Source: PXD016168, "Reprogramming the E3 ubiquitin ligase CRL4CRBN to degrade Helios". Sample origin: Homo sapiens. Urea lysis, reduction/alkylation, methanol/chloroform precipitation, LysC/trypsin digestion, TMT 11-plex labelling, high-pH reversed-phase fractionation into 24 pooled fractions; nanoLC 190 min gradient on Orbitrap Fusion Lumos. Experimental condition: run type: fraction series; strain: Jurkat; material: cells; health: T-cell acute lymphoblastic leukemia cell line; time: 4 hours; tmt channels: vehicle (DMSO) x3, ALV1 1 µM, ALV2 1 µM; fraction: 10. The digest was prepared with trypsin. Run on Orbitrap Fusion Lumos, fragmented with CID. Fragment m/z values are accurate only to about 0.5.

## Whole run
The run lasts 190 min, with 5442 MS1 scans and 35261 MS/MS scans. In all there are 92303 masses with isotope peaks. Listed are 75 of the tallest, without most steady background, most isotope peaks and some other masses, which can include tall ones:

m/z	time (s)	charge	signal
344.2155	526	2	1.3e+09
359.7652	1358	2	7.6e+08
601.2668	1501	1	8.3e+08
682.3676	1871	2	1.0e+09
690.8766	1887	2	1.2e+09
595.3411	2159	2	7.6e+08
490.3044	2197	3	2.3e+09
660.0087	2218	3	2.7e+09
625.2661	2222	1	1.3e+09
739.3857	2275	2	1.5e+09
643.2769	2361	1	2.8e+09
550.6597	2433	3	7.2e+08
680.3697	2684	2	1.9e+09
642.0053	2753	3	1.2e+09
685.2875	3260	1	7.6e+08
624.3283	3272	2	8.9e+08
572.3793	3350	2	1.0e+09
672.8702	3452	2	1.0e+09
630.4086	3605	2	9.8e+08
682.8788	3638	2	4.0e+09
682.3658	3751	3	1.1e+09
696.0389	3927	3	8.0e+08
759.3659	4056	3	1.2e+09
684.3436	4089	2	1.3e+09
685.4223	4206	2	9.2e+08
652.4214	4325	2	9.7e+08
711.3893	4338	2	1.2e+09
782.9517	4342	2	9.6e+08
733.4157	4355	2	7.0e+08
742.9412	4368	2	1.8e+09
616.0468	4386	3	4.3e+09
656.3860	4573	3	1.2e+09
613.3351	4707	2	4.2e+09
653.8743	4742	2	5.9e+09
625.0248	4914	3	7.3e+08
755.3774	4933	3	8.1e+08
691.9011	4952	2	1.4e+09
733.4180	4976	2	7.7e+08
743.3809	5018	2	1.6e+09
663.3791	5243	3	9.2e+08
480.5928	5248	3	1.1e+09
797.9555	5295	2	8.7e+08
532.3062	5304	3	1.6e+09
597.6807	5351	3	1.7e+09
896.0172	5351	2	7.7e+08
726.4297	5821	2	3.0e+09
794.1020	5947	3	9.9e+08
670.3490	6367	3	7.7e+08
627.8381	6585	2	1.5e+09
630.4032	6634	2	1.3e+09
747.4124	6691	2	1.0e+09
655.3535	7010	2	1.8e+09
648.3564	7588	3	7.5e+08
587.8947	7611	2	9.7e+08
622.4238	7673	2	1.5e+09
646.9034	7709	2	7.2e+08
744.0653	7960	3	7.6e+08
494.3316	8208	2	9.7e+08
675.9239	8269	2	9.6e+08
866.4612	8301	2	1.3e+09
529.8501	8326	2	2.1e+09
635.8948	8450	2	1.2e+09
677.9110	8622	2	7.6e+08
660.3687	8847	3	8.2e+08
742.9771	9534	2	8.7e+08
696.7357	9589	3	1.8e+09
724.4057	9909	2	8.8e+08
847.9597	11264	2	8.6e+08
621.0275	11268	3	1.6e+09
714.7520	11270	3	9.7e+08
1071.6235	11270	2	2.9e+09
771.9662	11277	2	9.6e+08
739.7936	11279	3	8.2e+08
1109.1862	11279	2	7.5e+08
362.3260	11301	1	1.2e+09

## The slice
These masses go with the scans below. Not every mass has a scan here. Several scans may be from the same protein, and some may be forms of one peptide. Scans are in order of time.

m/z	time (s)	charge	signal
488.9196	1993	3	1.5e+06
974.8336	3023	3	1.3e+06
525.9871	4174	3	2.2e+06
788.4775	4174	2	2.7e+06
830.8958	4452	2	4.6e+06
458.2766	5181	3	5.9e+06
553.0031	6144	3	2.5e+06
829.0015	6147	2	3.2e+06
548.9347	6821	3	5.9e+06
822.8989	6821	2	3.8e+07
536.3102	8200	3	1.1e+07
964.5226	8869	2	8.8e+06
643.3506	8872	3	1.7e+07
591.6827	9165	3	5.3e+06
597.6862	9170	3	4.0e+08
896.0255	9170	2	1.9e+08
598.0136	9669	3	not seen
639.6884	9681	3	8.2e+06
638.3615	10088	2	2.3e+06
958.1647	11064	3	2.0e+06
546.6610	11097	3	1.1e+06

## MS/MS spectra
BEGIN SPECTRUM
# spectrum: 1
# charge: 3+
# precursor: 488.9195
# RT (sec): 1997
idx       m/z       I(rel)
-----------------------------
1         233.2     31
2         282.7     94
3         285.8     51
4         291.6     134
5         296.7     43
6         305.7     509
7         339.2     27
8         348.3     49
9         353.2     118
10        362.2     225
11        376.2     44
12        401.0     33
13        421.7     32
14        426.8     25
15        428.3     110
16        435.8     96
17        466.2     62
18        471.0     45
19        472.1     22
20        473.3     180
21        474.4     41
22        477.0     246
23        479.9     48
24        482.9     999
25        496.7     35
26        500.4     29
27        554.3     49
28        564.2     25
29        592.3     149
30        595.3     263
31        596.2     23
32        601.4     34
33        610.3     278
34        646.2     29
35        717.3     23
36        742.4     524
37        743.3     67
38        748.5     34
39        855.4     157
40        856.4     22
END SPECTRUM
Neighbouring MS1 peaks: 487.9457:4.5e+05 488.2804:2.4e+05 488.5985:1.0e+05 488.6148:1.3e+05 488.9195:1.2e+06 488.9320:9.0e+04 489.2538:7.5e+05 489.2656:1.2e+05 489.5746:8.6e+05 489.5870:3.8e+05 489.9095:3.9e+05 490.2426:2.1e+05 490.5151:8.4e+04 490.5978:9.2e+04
Ranked matches: {"(tmt)-QN(deam)HLFEQYR": "likely, 80%", "(tmt)-Q(deam)NHLFEQYR": "long shot, 15%"}
Fragment annotation for the first candidate: 482.9 = parent-18(3+) | 742.4 = y5 | 305.7 = b3(2+) | 610.3 = b3 | 595.3 = y4 | 362.2 = b4(2+) | 473.3 = b2 | 855.4 = y6 | 592.3 = b3-18 | 353.2 = b4-18(2+) | 428.3 = y6(2+) | 435.8 = b5(2+) | 743.3 = y5 isotope | 466.2 = y3 | 554.3 = y8(2+) | 474.4 = b2 isotope | 496.7 = y7(2+) | 500.4 = b6(2+) | 426.8 = b5-18(2+) | 564.2 = b7(2+) | 596.2 = y4 isotope | 856.4 = y6 isotope

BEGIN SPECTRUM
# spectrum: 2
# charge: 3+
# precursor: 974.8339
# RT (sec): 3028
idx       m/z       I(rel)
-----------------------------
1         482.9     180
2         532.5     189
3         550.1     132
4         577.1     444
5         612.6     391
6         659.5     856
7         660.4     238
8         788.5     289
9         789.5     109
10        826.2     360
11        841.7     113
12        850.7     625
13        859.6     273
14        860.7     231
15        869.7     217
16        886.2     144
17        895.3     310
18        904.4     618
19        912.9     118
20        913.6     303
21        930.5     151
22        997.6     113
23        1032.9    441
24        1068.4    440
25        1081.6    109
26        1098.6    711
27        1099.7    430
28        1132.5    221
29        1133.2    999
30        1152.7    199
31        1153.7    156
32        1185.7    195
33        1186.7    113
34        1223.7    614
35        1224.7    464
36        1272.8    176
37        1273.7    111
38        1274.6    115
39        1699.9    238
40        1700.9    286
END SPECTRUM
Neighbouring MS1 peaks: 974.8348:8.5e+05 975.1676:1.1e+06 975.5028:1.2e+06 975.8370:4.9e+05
Ranked matches: {"(tmt)-GGAHLTESVAAPDSGASSPAAAEPGEK(tmt)": "near certain, 99%"}
Fragment annotation: 659.5 = y4 | 1098.6 = y9 | 850.7 = y16(2+) | 1223.7 = b11 | 1224.7 = b11 isotope | 577.1 = b10(2+) | 1032.9 = b21(2+) | 1068.4 = b22(2+) | 1099.7 = y9 isotope | 612.6 = b11(2+) | 826.2 = b16(2+) | 788.5 = y5 | 1700.9 = y16 isotope | 859.6 = y6 | 660.4 = y4 isotope | 1699.9 = y16 | 1132.5 = b23(2+) | 869.7 = b17(2+) | 1152.7 = b10 | 1185.7 = y10 | 532.5 = b9-18(2+) | 1272.8 = y11 | 1153.7 = b10 isotope | 930.5 = y7 | 886.2 = y17(2+) | 550.1 = y9(2+) | 1186.7 = y10 isotope | 841.7 = y16-18(2+) | 1273.7 = y11 isotope | 1081.6 = b9 | 789.5 = y5 isotope

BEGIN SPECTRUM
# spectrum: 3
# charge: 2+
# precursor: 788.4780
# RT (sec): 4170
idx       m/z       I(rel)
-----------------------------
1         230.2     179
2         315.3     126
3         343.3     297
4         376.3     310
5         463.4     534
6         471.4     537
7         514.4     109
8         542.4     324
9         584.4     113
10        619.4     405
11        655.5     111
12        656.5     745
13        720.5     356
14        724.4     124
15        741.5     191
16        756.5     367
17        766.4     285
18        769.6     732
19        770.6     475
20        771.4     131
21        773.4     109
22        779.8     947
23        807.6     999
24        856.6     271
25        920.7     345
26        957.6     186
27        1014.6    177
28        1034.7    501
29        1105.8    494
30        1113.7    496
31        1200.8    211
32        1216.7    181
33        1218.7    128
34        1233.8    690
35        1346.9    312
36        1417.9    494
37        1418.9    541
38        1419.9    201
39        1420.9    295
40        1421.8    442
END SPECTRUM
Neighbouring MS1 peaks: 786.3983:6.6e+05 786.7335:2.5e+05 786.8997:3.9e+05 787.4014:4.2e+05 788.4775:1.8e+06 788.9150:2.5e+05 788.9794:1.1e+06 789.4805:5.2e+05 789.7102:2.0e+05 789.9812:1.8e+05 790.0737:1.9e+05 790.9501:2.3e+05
Ranked matches: {"(tmt)-LQANISTGVSK(tmt)": "near certain, 99%"}
Fragment annotation: 807.6 = y6 | 779.8 = parent-18(2+) | 656.5 = b4 | 769.6 = b5 | 1233.8 = y10 | 471.4 = b2 | 463.4 = y2 | 1034.7 = y8 | 1113.7 = b9 | 1105.8 = y9 | 770.6 = b5 isotope | 619.4 = y4 | 720.5 = y5 | 920.7 = y7 | 542.4 = b3 | 376.3 = y1 | 343.3 = b1 | 856.6 = b6 | 1200.8 = b10 | 741.5 = a5 | 957.6 = b7 | 1216.7 = y10-17 | 1014.6 = b8 | 315.3 = a1 | 514.4 = a3

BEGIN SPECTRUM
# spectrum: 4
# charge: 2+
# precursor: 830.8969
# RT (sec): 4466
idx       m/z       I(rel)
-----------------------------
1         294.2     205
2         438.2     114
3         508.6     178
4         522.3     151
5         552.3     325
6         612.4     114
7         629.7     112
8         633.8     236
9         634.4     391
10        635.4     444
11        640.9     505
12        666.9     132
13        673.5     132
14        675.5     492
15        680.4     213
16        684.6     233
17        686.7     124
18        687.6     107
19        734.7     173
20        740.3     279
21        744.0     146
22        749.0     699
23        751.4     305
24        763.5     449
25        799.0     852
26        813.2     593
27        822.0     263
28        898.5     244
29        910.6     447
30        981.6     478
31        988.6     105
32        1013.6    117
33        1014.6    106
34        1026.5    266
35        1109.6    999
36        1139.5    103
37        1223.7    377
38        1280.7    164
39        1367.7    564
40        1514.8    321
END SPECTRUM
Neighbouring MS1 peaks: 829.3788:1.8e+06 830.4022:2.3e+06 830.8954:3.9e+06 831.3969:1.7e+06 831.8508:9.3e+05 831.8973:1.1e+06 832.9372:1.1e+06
Ranked matches: {"(tmt)-EYLQM(ox)AQNGSFQ": "near certain, 99%"}
Fragment annotation: 1109.6 = b7 | 1367.7 = b10 | 981.6 = b6 | 763.5 = b4 | 910.6 = b5 | 635.4 = b3 | 1223.7 = b8 | 552.3 = y5 | 1514.8 = b11 | 751.4 = y7 | 1026.5 = y9 | 822.0 = parent-18(2+) | 898.5 = y8 | 680.4 = y6 | 294.2 = y2 | 1280.7 = b9 | 522.3 = b2 | 438.2 = y4 | 1139.5 = y10

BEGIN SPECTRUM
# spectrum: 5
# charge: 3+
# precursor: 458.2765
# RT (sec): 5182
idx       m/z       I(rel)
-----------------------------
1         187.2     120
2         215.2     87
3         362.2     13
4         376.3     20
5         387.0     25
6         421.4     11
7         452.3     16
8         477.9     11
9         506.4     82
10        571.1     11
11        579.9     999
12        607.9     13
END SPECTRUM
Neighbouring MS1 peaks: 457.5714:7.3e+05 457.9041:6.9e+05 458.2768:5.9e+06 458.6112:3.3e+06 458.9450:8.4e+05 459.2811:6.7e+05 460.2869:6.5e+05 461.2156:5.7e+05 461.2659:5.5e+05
Ranked matches: {"TLFGLHLSQK(tmt)": "near certain, 99%"}
Fragment annotation: 579.9 = y8(2+) | 187.2 = a2 | 215.2 = b2 | 506.4 = y7(2+) | 387.0 = y8(3+) | 376.3 = y1 | 362.2 = b3

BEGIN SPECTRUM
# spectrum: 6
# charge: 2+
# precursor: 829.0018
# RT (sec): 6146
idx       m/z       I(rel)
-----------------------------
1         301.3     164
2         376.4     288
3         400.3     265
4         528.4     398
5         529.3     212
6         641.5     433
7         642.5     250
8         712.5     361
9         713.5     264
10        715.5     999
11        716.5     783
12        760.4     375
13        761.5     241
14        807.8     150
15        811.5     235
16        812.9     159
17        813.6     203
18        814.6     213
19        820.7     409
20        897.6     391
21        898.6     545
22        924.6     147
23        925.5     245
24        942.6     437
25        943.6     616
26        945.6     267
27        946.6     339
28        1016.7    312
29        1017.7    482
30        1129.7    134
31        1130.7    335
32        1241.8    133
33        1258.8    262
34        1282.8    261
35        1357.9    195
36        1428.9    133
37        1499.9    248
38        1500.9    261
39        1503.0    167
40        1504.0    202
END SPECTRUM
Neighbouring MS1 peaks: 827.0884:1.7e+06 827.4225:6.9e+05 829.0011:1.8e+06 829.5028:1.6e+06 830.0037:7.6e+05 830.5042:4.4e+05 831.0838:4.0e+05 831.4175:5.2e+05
Ranked matches: {"(tmt)-AVQLATEPLEK(tmt)": "near certain, 99%"}
Fragment annotation: 715.5 = y4 | 942.6 = b7 | 641.5 = b4 | 528.4 = b3 | 712.5 = b5 | 1016.7 = y7 | 376.4 = y1 | 945.6 = y6 | 400.3 = b2 | 925.5 = b7-17 | 813.6 = b6 | 301.3 = b1 | 924.6 = b7-18 | 1129.7 = y8

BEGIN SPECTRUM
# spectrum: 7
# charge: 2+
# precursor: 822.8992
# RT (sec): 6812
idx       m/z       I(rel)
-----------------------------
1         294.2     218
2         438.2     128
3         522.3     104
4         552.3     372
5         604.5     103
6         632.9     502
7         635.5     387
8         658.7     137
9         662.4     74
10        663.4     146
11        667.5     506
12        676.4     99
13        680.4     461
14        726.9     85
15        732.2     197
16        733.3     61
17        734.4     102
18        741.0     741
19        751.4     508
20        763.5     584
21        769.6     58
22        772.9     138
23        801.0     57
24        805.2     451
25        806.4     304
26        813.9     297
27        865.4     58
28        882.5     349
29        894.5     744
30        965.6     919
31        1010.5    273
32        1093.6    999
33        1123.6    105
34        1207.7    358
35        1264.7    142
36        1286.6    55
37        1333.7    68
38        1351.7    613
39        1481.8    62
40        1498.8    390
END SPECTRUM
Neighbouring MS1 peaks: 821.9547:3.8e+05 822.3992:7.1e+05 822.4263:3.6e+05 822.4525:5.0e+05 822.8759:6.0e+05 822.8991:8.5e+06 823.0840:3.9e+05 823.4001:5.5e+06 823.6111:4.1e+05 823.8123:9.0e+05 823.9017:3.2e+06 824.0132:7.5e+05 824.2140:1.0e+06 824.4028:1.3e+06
Relative to scan 4, this peptide measures about 16.00 Da lighter. Shared peaks include that scan's b2, b3, b4, y2, y4, y5, y6 and y7. Moved by the same mass: that scan's b5 to 894.5, b6 to 965.6, b7 to 1093.6, b8 to 1207.7, b9 to 1264.7.
Ranked matches: {"(tmt)-EYLQMAQNGSFQ": "near certain, 99%"}
Fragment annotation: 1093.6 = b7 | 965.6 = b6 | 894.5 = b5 | 1351.7 = b10 | 763.5 = b4 | 751.4 = y7 | 680.4 = y6 | 1498.8 = b11 | 635.5 = b3 | 552.3 = y5 | 1207.7 = b8 | 882.5 = y8 | 813.9 = parent-18(2+) | 1010.5 = y9 | 294.2 = y2 | 663.4 = y6-17 | 1264.7 = b9 | 438.2 = y4 | 1123.6 = y10 | 522.3 = b2 | 734.4 = y7-17 | 662.4 = y6-18 | 1333.7 = b10-18 | 1481.8 = b11-17 | 865.4 = y8-17 | 1286.6 = y11

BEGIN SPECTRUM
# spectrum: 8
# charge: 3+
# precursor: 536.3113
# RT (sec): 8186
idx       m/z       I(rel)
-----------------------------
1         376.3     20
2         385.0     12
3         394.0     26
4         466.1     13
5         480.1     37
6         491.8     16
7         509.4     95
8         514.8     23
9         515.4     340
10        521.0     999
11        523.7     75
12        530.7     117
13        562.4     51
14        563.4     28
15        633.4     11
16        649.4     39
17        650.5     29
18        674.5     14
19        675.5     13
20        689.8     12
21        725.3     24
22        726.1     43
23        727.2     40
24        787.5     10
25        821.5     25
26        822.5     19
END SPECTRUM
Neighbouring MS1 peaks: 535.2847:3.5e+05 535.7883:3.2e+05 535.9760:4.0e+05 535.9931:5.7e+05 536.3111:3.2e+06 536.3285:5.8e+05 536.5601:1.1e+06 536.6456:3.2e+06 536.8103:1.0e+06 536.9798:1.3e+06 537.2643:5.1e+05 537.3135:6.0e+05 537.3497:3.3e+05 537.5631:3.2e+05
Ranked matches: {"(tmt)-LAFLM(ox)HSWK(tmt)": "near certain, 99%"}
Fragment annotation: 530.7 = parent-18(3+) | 562.4 = y2 | 649.4 = y3 | 394.0 = y4(2+) | 821.5 = b5 | 376.3 = y1 | 674.5 = b4

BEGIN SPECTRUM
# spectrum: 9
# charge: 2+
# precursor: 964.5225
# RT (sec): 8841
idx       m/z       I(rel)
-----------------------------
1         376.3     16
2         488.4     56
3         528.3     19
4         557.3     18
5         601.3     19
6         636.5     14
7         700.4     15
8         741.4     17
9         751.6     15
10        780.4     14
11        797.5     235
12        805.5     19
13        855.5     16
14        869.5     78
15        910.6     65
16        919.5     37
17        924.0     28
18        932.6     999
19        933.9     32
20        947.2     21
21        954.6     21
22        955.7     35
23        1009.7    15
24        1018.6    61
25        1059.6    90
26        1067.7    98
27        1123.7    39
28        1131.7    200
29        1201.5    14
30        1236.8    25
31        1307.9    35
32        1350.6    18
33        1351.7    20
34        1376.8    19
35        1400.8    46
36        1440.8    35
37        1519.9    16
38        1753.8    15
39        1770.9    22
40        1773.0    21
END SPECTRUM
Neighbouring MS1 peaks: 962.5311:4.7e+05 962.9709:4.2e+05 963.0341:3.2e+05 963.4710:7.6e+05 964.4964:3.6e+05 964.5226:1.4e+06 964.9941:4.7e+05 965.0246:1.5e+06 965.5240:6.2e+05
Ranked matches: {"(tmt)-DM(ox)EALNVLPPDVLTR": "near certain, 99%"}
Fragment annotation: 797.5 = y7 | 1131.7 = b8 | 910.6 = y8 | 1018.6 = b7 | 488.4 = y4 | 1123.7 = y10 | 919.5 = b6 | 1440.8 = b11 | 955.7 = parent-18(2+) | 1236.8 = y11 | 805.5 = b5

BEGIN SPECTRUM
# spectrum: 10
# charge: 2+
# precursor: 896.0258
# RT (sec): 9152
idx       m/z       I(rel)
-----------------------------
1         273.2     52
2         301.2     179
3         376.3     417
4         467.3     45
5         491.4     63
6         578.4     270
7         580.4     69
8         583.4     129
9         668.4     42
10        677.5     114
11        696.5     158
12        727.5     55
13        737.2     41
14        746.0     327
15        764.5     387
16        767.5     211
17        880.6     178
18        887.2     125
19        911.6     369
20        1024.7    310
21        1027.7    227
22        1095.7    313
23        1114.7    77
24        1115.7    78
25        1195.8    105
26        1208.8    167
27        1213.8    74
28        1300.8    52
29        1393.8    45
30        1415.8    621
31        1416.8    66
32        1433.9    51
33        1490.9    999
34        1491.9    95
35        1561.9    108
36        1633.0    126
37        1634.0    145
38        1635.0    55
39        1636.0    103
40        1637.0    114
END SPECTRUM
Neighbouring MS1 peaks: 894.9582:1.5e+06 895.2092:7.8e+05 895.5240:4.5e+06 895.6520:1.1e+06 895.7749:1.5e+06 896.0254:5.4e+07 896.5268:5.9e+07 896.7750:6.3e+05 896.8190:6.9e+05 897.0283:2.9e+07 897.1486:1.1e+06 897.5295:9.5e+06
Ranked matches: {"(tmt)-APGQLALFSVSDK(tmt)": "near certain, 99%"}
Fragment annotation: 1490.9 = y12 | 1415.8 = b12 | 376.3 = y1 | 764.5 = y5 | 911.6 = y6 | 746.0 = y12(2+) | 1095.7 = y8 | 1024.7 = y7 | 578.4 = y3 | 1027.7 = b8 | 767.5 = b6 | 301.2 = b1 | 880.6 = b7 | 1208.8 = y9 | 696.5 = b5 | 583.4 = b4 | 887.2 = parent-18(2+) | 677.5 = y4 | 1195.8 = b10-18 | 1491.9 = y12 isotope | 1114.7 = b9 | 1213.8 = b10 | 1416.8 = b12 isotope | 491.4 = y2 | 1300.8 = b11 | 273.2 = a1 | 1393.8 = y11 | 668.4 = a5 | 737.2 = y12-18(2+)

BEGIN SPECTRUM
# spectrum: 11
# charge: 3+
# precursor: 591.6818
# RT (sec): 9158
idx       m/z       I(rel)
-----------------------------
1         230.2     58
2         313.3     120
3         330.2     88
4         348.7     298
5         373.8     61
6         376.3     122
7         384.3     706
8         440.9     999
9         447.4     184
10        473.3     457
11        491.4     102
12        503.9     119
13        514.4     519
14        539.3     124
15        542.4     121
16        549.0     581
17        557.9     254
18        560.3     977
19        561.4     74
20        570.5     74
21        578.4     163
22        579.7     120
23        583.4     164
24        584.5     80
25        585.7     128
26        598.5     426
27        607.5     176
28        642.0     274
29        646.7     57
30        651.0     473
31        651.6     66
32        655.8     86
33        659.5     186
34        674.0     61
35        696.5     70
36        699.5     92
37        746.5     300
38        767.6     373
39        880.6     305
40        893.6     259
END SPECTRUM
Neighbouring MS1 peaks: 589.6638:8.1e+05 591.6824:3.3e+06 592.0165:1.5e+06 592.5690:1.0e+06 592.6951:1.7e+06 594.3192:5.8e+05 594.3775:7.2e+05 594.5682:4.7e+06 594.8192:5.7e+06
Ranked matches: unassigned

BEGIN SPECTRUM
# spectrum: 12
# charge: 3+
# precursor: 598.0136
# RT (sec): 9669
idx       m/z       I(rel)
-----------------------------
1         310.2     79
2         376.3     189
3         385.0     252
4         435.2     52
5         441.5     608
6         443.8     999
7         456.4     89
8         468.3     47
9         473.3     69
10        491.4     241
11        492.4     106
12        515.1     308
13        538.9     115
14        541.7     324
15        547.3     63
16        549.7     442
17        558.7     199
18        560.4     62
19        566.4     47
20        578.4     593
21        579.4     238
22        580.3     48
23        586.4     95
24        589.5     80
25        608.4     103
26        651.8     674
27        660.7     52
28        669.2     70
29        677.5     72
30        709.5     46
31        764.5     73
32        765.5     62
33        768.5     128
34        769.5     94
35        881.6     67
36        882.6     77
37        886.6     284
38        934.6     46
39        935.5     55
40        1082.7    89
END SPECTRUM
Against scan 10, this peptide measures about 0.98 Da heavier. Recurring here: that scan's y1, y2, y3, y4 and y5.
Ranked matches: {"(tmt)-APGQ(deam)LALFSVSDK(tmt)": "very likely, 90%"}
Fragment annotation: 651.8 = b11(2+) | 441.5 = b7(2+) | 578.4 = y3 | 549.7 = b9-18(2+) | 515.1 = b8(2+) | 385.0 = b6(2+) | 491.4 = y2 | 579.4 = y3 isotope | 558.7 = b9(2+) | 376.3 = y1 | 768.5 = b6 | 492.4 = y2 isotope | 456.4 = y6(2+) | 764.5 = y5 | 677.5 = y4 | 473.3 = y2-18 | 881.6 = b7 | 560.4 = y3-18 | 566.4 = b4-18

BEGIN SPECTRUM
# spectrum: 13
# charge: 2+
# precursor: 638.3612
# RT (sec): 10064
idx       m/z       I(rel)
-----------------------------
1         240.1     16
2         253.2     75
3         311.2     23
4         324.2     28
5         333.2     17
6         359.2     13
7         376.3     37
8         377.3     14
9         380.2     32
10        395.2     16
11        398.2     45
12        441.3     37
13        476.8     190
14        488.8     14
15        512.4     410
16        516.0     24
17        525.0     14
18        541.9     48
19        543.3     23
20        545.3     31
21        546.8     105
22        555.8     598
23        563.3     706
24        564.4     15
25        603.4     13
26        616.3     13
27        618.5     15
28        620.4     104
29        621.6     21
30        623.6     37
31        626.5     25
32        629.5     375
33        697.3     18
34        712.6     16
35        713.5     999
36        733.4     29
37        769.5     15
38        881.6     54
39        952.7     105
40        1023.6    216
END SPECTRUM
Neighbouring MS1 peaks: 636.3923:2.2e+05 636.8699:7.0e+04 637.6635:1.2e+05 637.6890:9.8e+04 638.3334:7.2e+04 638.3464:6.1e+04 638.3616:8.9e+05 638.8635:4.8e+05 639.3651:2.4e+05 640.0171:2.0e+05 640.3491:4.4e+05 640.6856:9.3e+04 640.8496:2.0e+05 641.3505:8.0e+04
Ranked matches: {"(tmt)-EALGIPAAASF": "near certain, 99%"}
Fragment annotation: 713.5 = b5 | 563.3 = y6 | 629.5 = parent-18(2+) | 1023.6 = b9 | 952.7 = b8 | 253.2 = y2 | 881.6 = b7 | 545.3 = y6-18 | 733.4 = y8 | 324.2 = y3 | 543.3 = b3 | 395.2 = y4 | 564.4 = y6 isotope | 359.2 = b1

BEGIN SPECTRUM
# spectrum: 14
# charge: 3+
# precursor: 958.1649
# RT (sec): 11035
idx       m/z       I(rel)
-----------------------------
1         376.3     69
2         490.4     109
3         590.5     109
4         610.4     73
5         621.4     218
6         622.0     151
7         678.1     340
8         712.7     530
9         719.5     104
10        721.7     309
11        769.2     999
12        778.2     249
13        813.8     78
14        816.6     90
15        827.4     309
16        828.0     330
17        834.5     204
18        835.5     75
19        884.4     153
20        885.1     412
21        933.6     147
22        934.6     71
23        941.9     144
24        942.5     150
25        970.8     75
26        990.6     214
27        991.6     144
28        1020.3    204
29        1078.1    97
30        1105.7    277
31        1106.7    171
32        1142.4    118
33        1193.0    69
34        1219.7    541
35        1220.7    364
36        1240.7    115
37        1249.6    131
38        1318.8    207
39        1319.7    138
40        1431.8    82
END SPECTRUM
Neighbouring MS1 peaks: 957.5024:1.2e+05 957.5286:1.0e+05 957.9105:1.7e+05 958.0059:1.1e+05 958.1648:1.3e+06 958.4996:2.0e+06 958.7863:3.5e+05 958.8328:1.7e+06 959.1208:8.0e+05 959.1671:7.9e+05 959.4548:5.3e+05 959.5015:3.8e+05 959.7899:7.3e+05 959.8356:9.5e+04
Ranked matches: {"(tmt)-SQYAHYFDLSLVNN(deam)GVDETLK(tmt)": "very likely, 95%"}
Fragment annotation: 769.2 = b11-18(2+) | 1219.7 = y9 | 712.7 = b10-18(2+) | 1220.7 = y9 isotope | 678.1 = b9(2+) | 827.4 = b12(2+) | 721.7 = b10(2+) | 1105.7 = y8 | 778.2 = b11(2+) | 621.4 = b8(2+) | 990.6 = y7 | 1318.8 = y10 | 1020.3 = b16(2+) or y16-18(2+) | 834.5 = y5 | 1106.7 = y8 isotope | 884.4 = b13(2+) | 933.6 = y6 | 991.6 = y7 isotope | 941.9 = b14(2+) | 1319.7 = y10 isotope | 1249.6 = b20(2+) | 1142.4 = b18(2+) | 490.4 = b6(2+) | 590.5 = y3 | 719.5 = y4 | 1431.8 = y11 | 835.5 = y5 isotope | 970.8 = b15(2+) | 610.4 = y9(2+) | 934.6 = y6 isotope | 376.3 = y1 | 1193.0 = b19(2+)

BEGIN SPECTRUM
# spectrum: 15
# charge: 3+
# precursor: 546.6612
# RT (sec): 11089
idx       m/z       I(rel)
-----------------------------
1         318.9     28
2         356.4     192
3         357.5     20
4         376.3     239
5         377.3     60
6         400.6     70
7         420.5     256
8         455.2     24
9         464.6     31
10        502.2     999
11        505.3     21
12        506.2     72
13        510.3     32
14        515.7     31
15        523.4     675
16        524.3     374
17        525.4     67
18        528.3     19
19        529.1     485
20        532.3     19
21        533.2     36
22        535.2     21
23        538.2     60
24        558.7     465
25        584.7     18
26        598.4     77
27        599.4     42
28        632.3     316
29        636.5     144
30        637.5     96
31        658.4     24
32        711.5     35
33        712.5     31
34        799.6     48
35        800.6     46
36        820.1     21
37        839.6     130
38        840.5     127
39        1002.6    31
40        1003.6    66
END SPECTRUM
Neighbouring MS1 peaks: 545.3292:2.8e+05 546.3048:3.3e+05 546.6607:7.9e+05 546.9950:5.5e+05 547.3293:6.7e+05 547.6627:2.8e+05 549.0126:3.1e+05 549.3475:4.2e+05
Ranked matches: {"(tmt)-EPAALQYIFK(tmt)": "near certain, 99%"}
Fragment annotation: 502.2 = b7(2+) | 523.4 = y2 | 558.7 = b8(2+) | 632.3 = b9(2+) | 420.5 = b6(2+) | 376.3 = y1 | 356.4 = b5(2+) | 636.5 = y3 | 839.6 = b6 | 598.4 = b4 | 377.3 = y1 isotope | 799.6 = y4 | 711.5 = b5 | 1002.6 = b7 | 318.9 = y3(2+)

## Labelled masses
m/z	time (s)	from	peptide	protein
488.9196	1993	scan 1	(tmt)-QN(deam)HLFEQYR (site uncertain)	CARS1
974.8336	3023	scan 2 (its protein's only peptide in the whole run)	(tmt)-GGAHLTESVAAPDSGASSPAAAEPGEK(tmt)	MAP3K1 (rests on one peptide)
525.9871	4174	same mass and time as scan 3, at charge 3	(tmt)-LQANISTGVSK(tmt)	UTP20
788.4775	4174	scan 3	(tmt)-LQANISTGVSK(tmt)	UTP20
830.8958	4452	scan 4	(tmt)-EYLQM(ox)AQNGSFQ	CARS1
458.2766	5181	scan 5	TLFGLHLSQK(tmt)	ATIC
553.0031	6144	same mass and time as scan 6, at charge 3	(tmt)-AVQLATEPLEK(tmt)	CARS1
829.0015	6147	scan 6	(tmt)-AVQLATEPLEK(tmt)	CARS1
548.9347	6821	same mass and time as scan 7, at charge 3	(tmt)-EYLQMAQNGSFQ	CARS1
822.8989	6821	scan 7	(tmt)-EYLQMAQNGSFQ	CARS1
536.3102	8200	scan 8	(tmt)-LAFLM(ox)HSWK(tmt)	CARS1
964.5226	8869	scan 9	(tmt)-DM(ox)EALNVLPPDVLTR	CARS1
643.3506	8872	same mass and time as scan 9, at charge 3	(tmt)-DM(ox)EALNVLPPDVLTR	CARS1
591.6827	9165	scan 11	no label	-
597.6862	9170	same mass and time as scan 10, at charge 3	(tmt)-APGQLALFSVSDK(tmt)	ATIC
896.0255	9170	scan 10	(tmt)-APGQLALFSVSDK(tmt)	ATIC
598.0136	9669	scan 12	(tmt)-APGQ(deam)LALFSVSDK(tmt)	ATIC
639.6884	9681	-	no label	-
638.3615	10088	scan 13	(tmt)-EALGIPAAASF	ATIC
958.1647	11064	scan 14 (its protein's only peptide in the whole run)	(tmt)-SQYAHYFDLSLVNN(deam)GVDETLK(tmt)	MPP1 (rests on one peptide)
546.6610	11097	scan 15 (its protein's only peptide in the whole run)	(tmt)-EPAALQYIFK(tmt)	PPP2R3C (rests on one peptide)

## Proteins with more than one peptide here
- Scans 1, 4, 6, 7, 8 and 9: 5 peptides of Cysteine--tRNA ligase, cytoplasmic (CARS1, P49589). These scans cover residues 108-116, 158-168, 226-240, 431-439 and 737-748 of its 748 residues.
- Scans 5, 10, 12 and 13: 3 peptides of Bifunctional purine biosynthesis protein ATIC (ATIC, P31939). These scans cover residues 2-14, 255-265 and 380-389 of its 592 residues.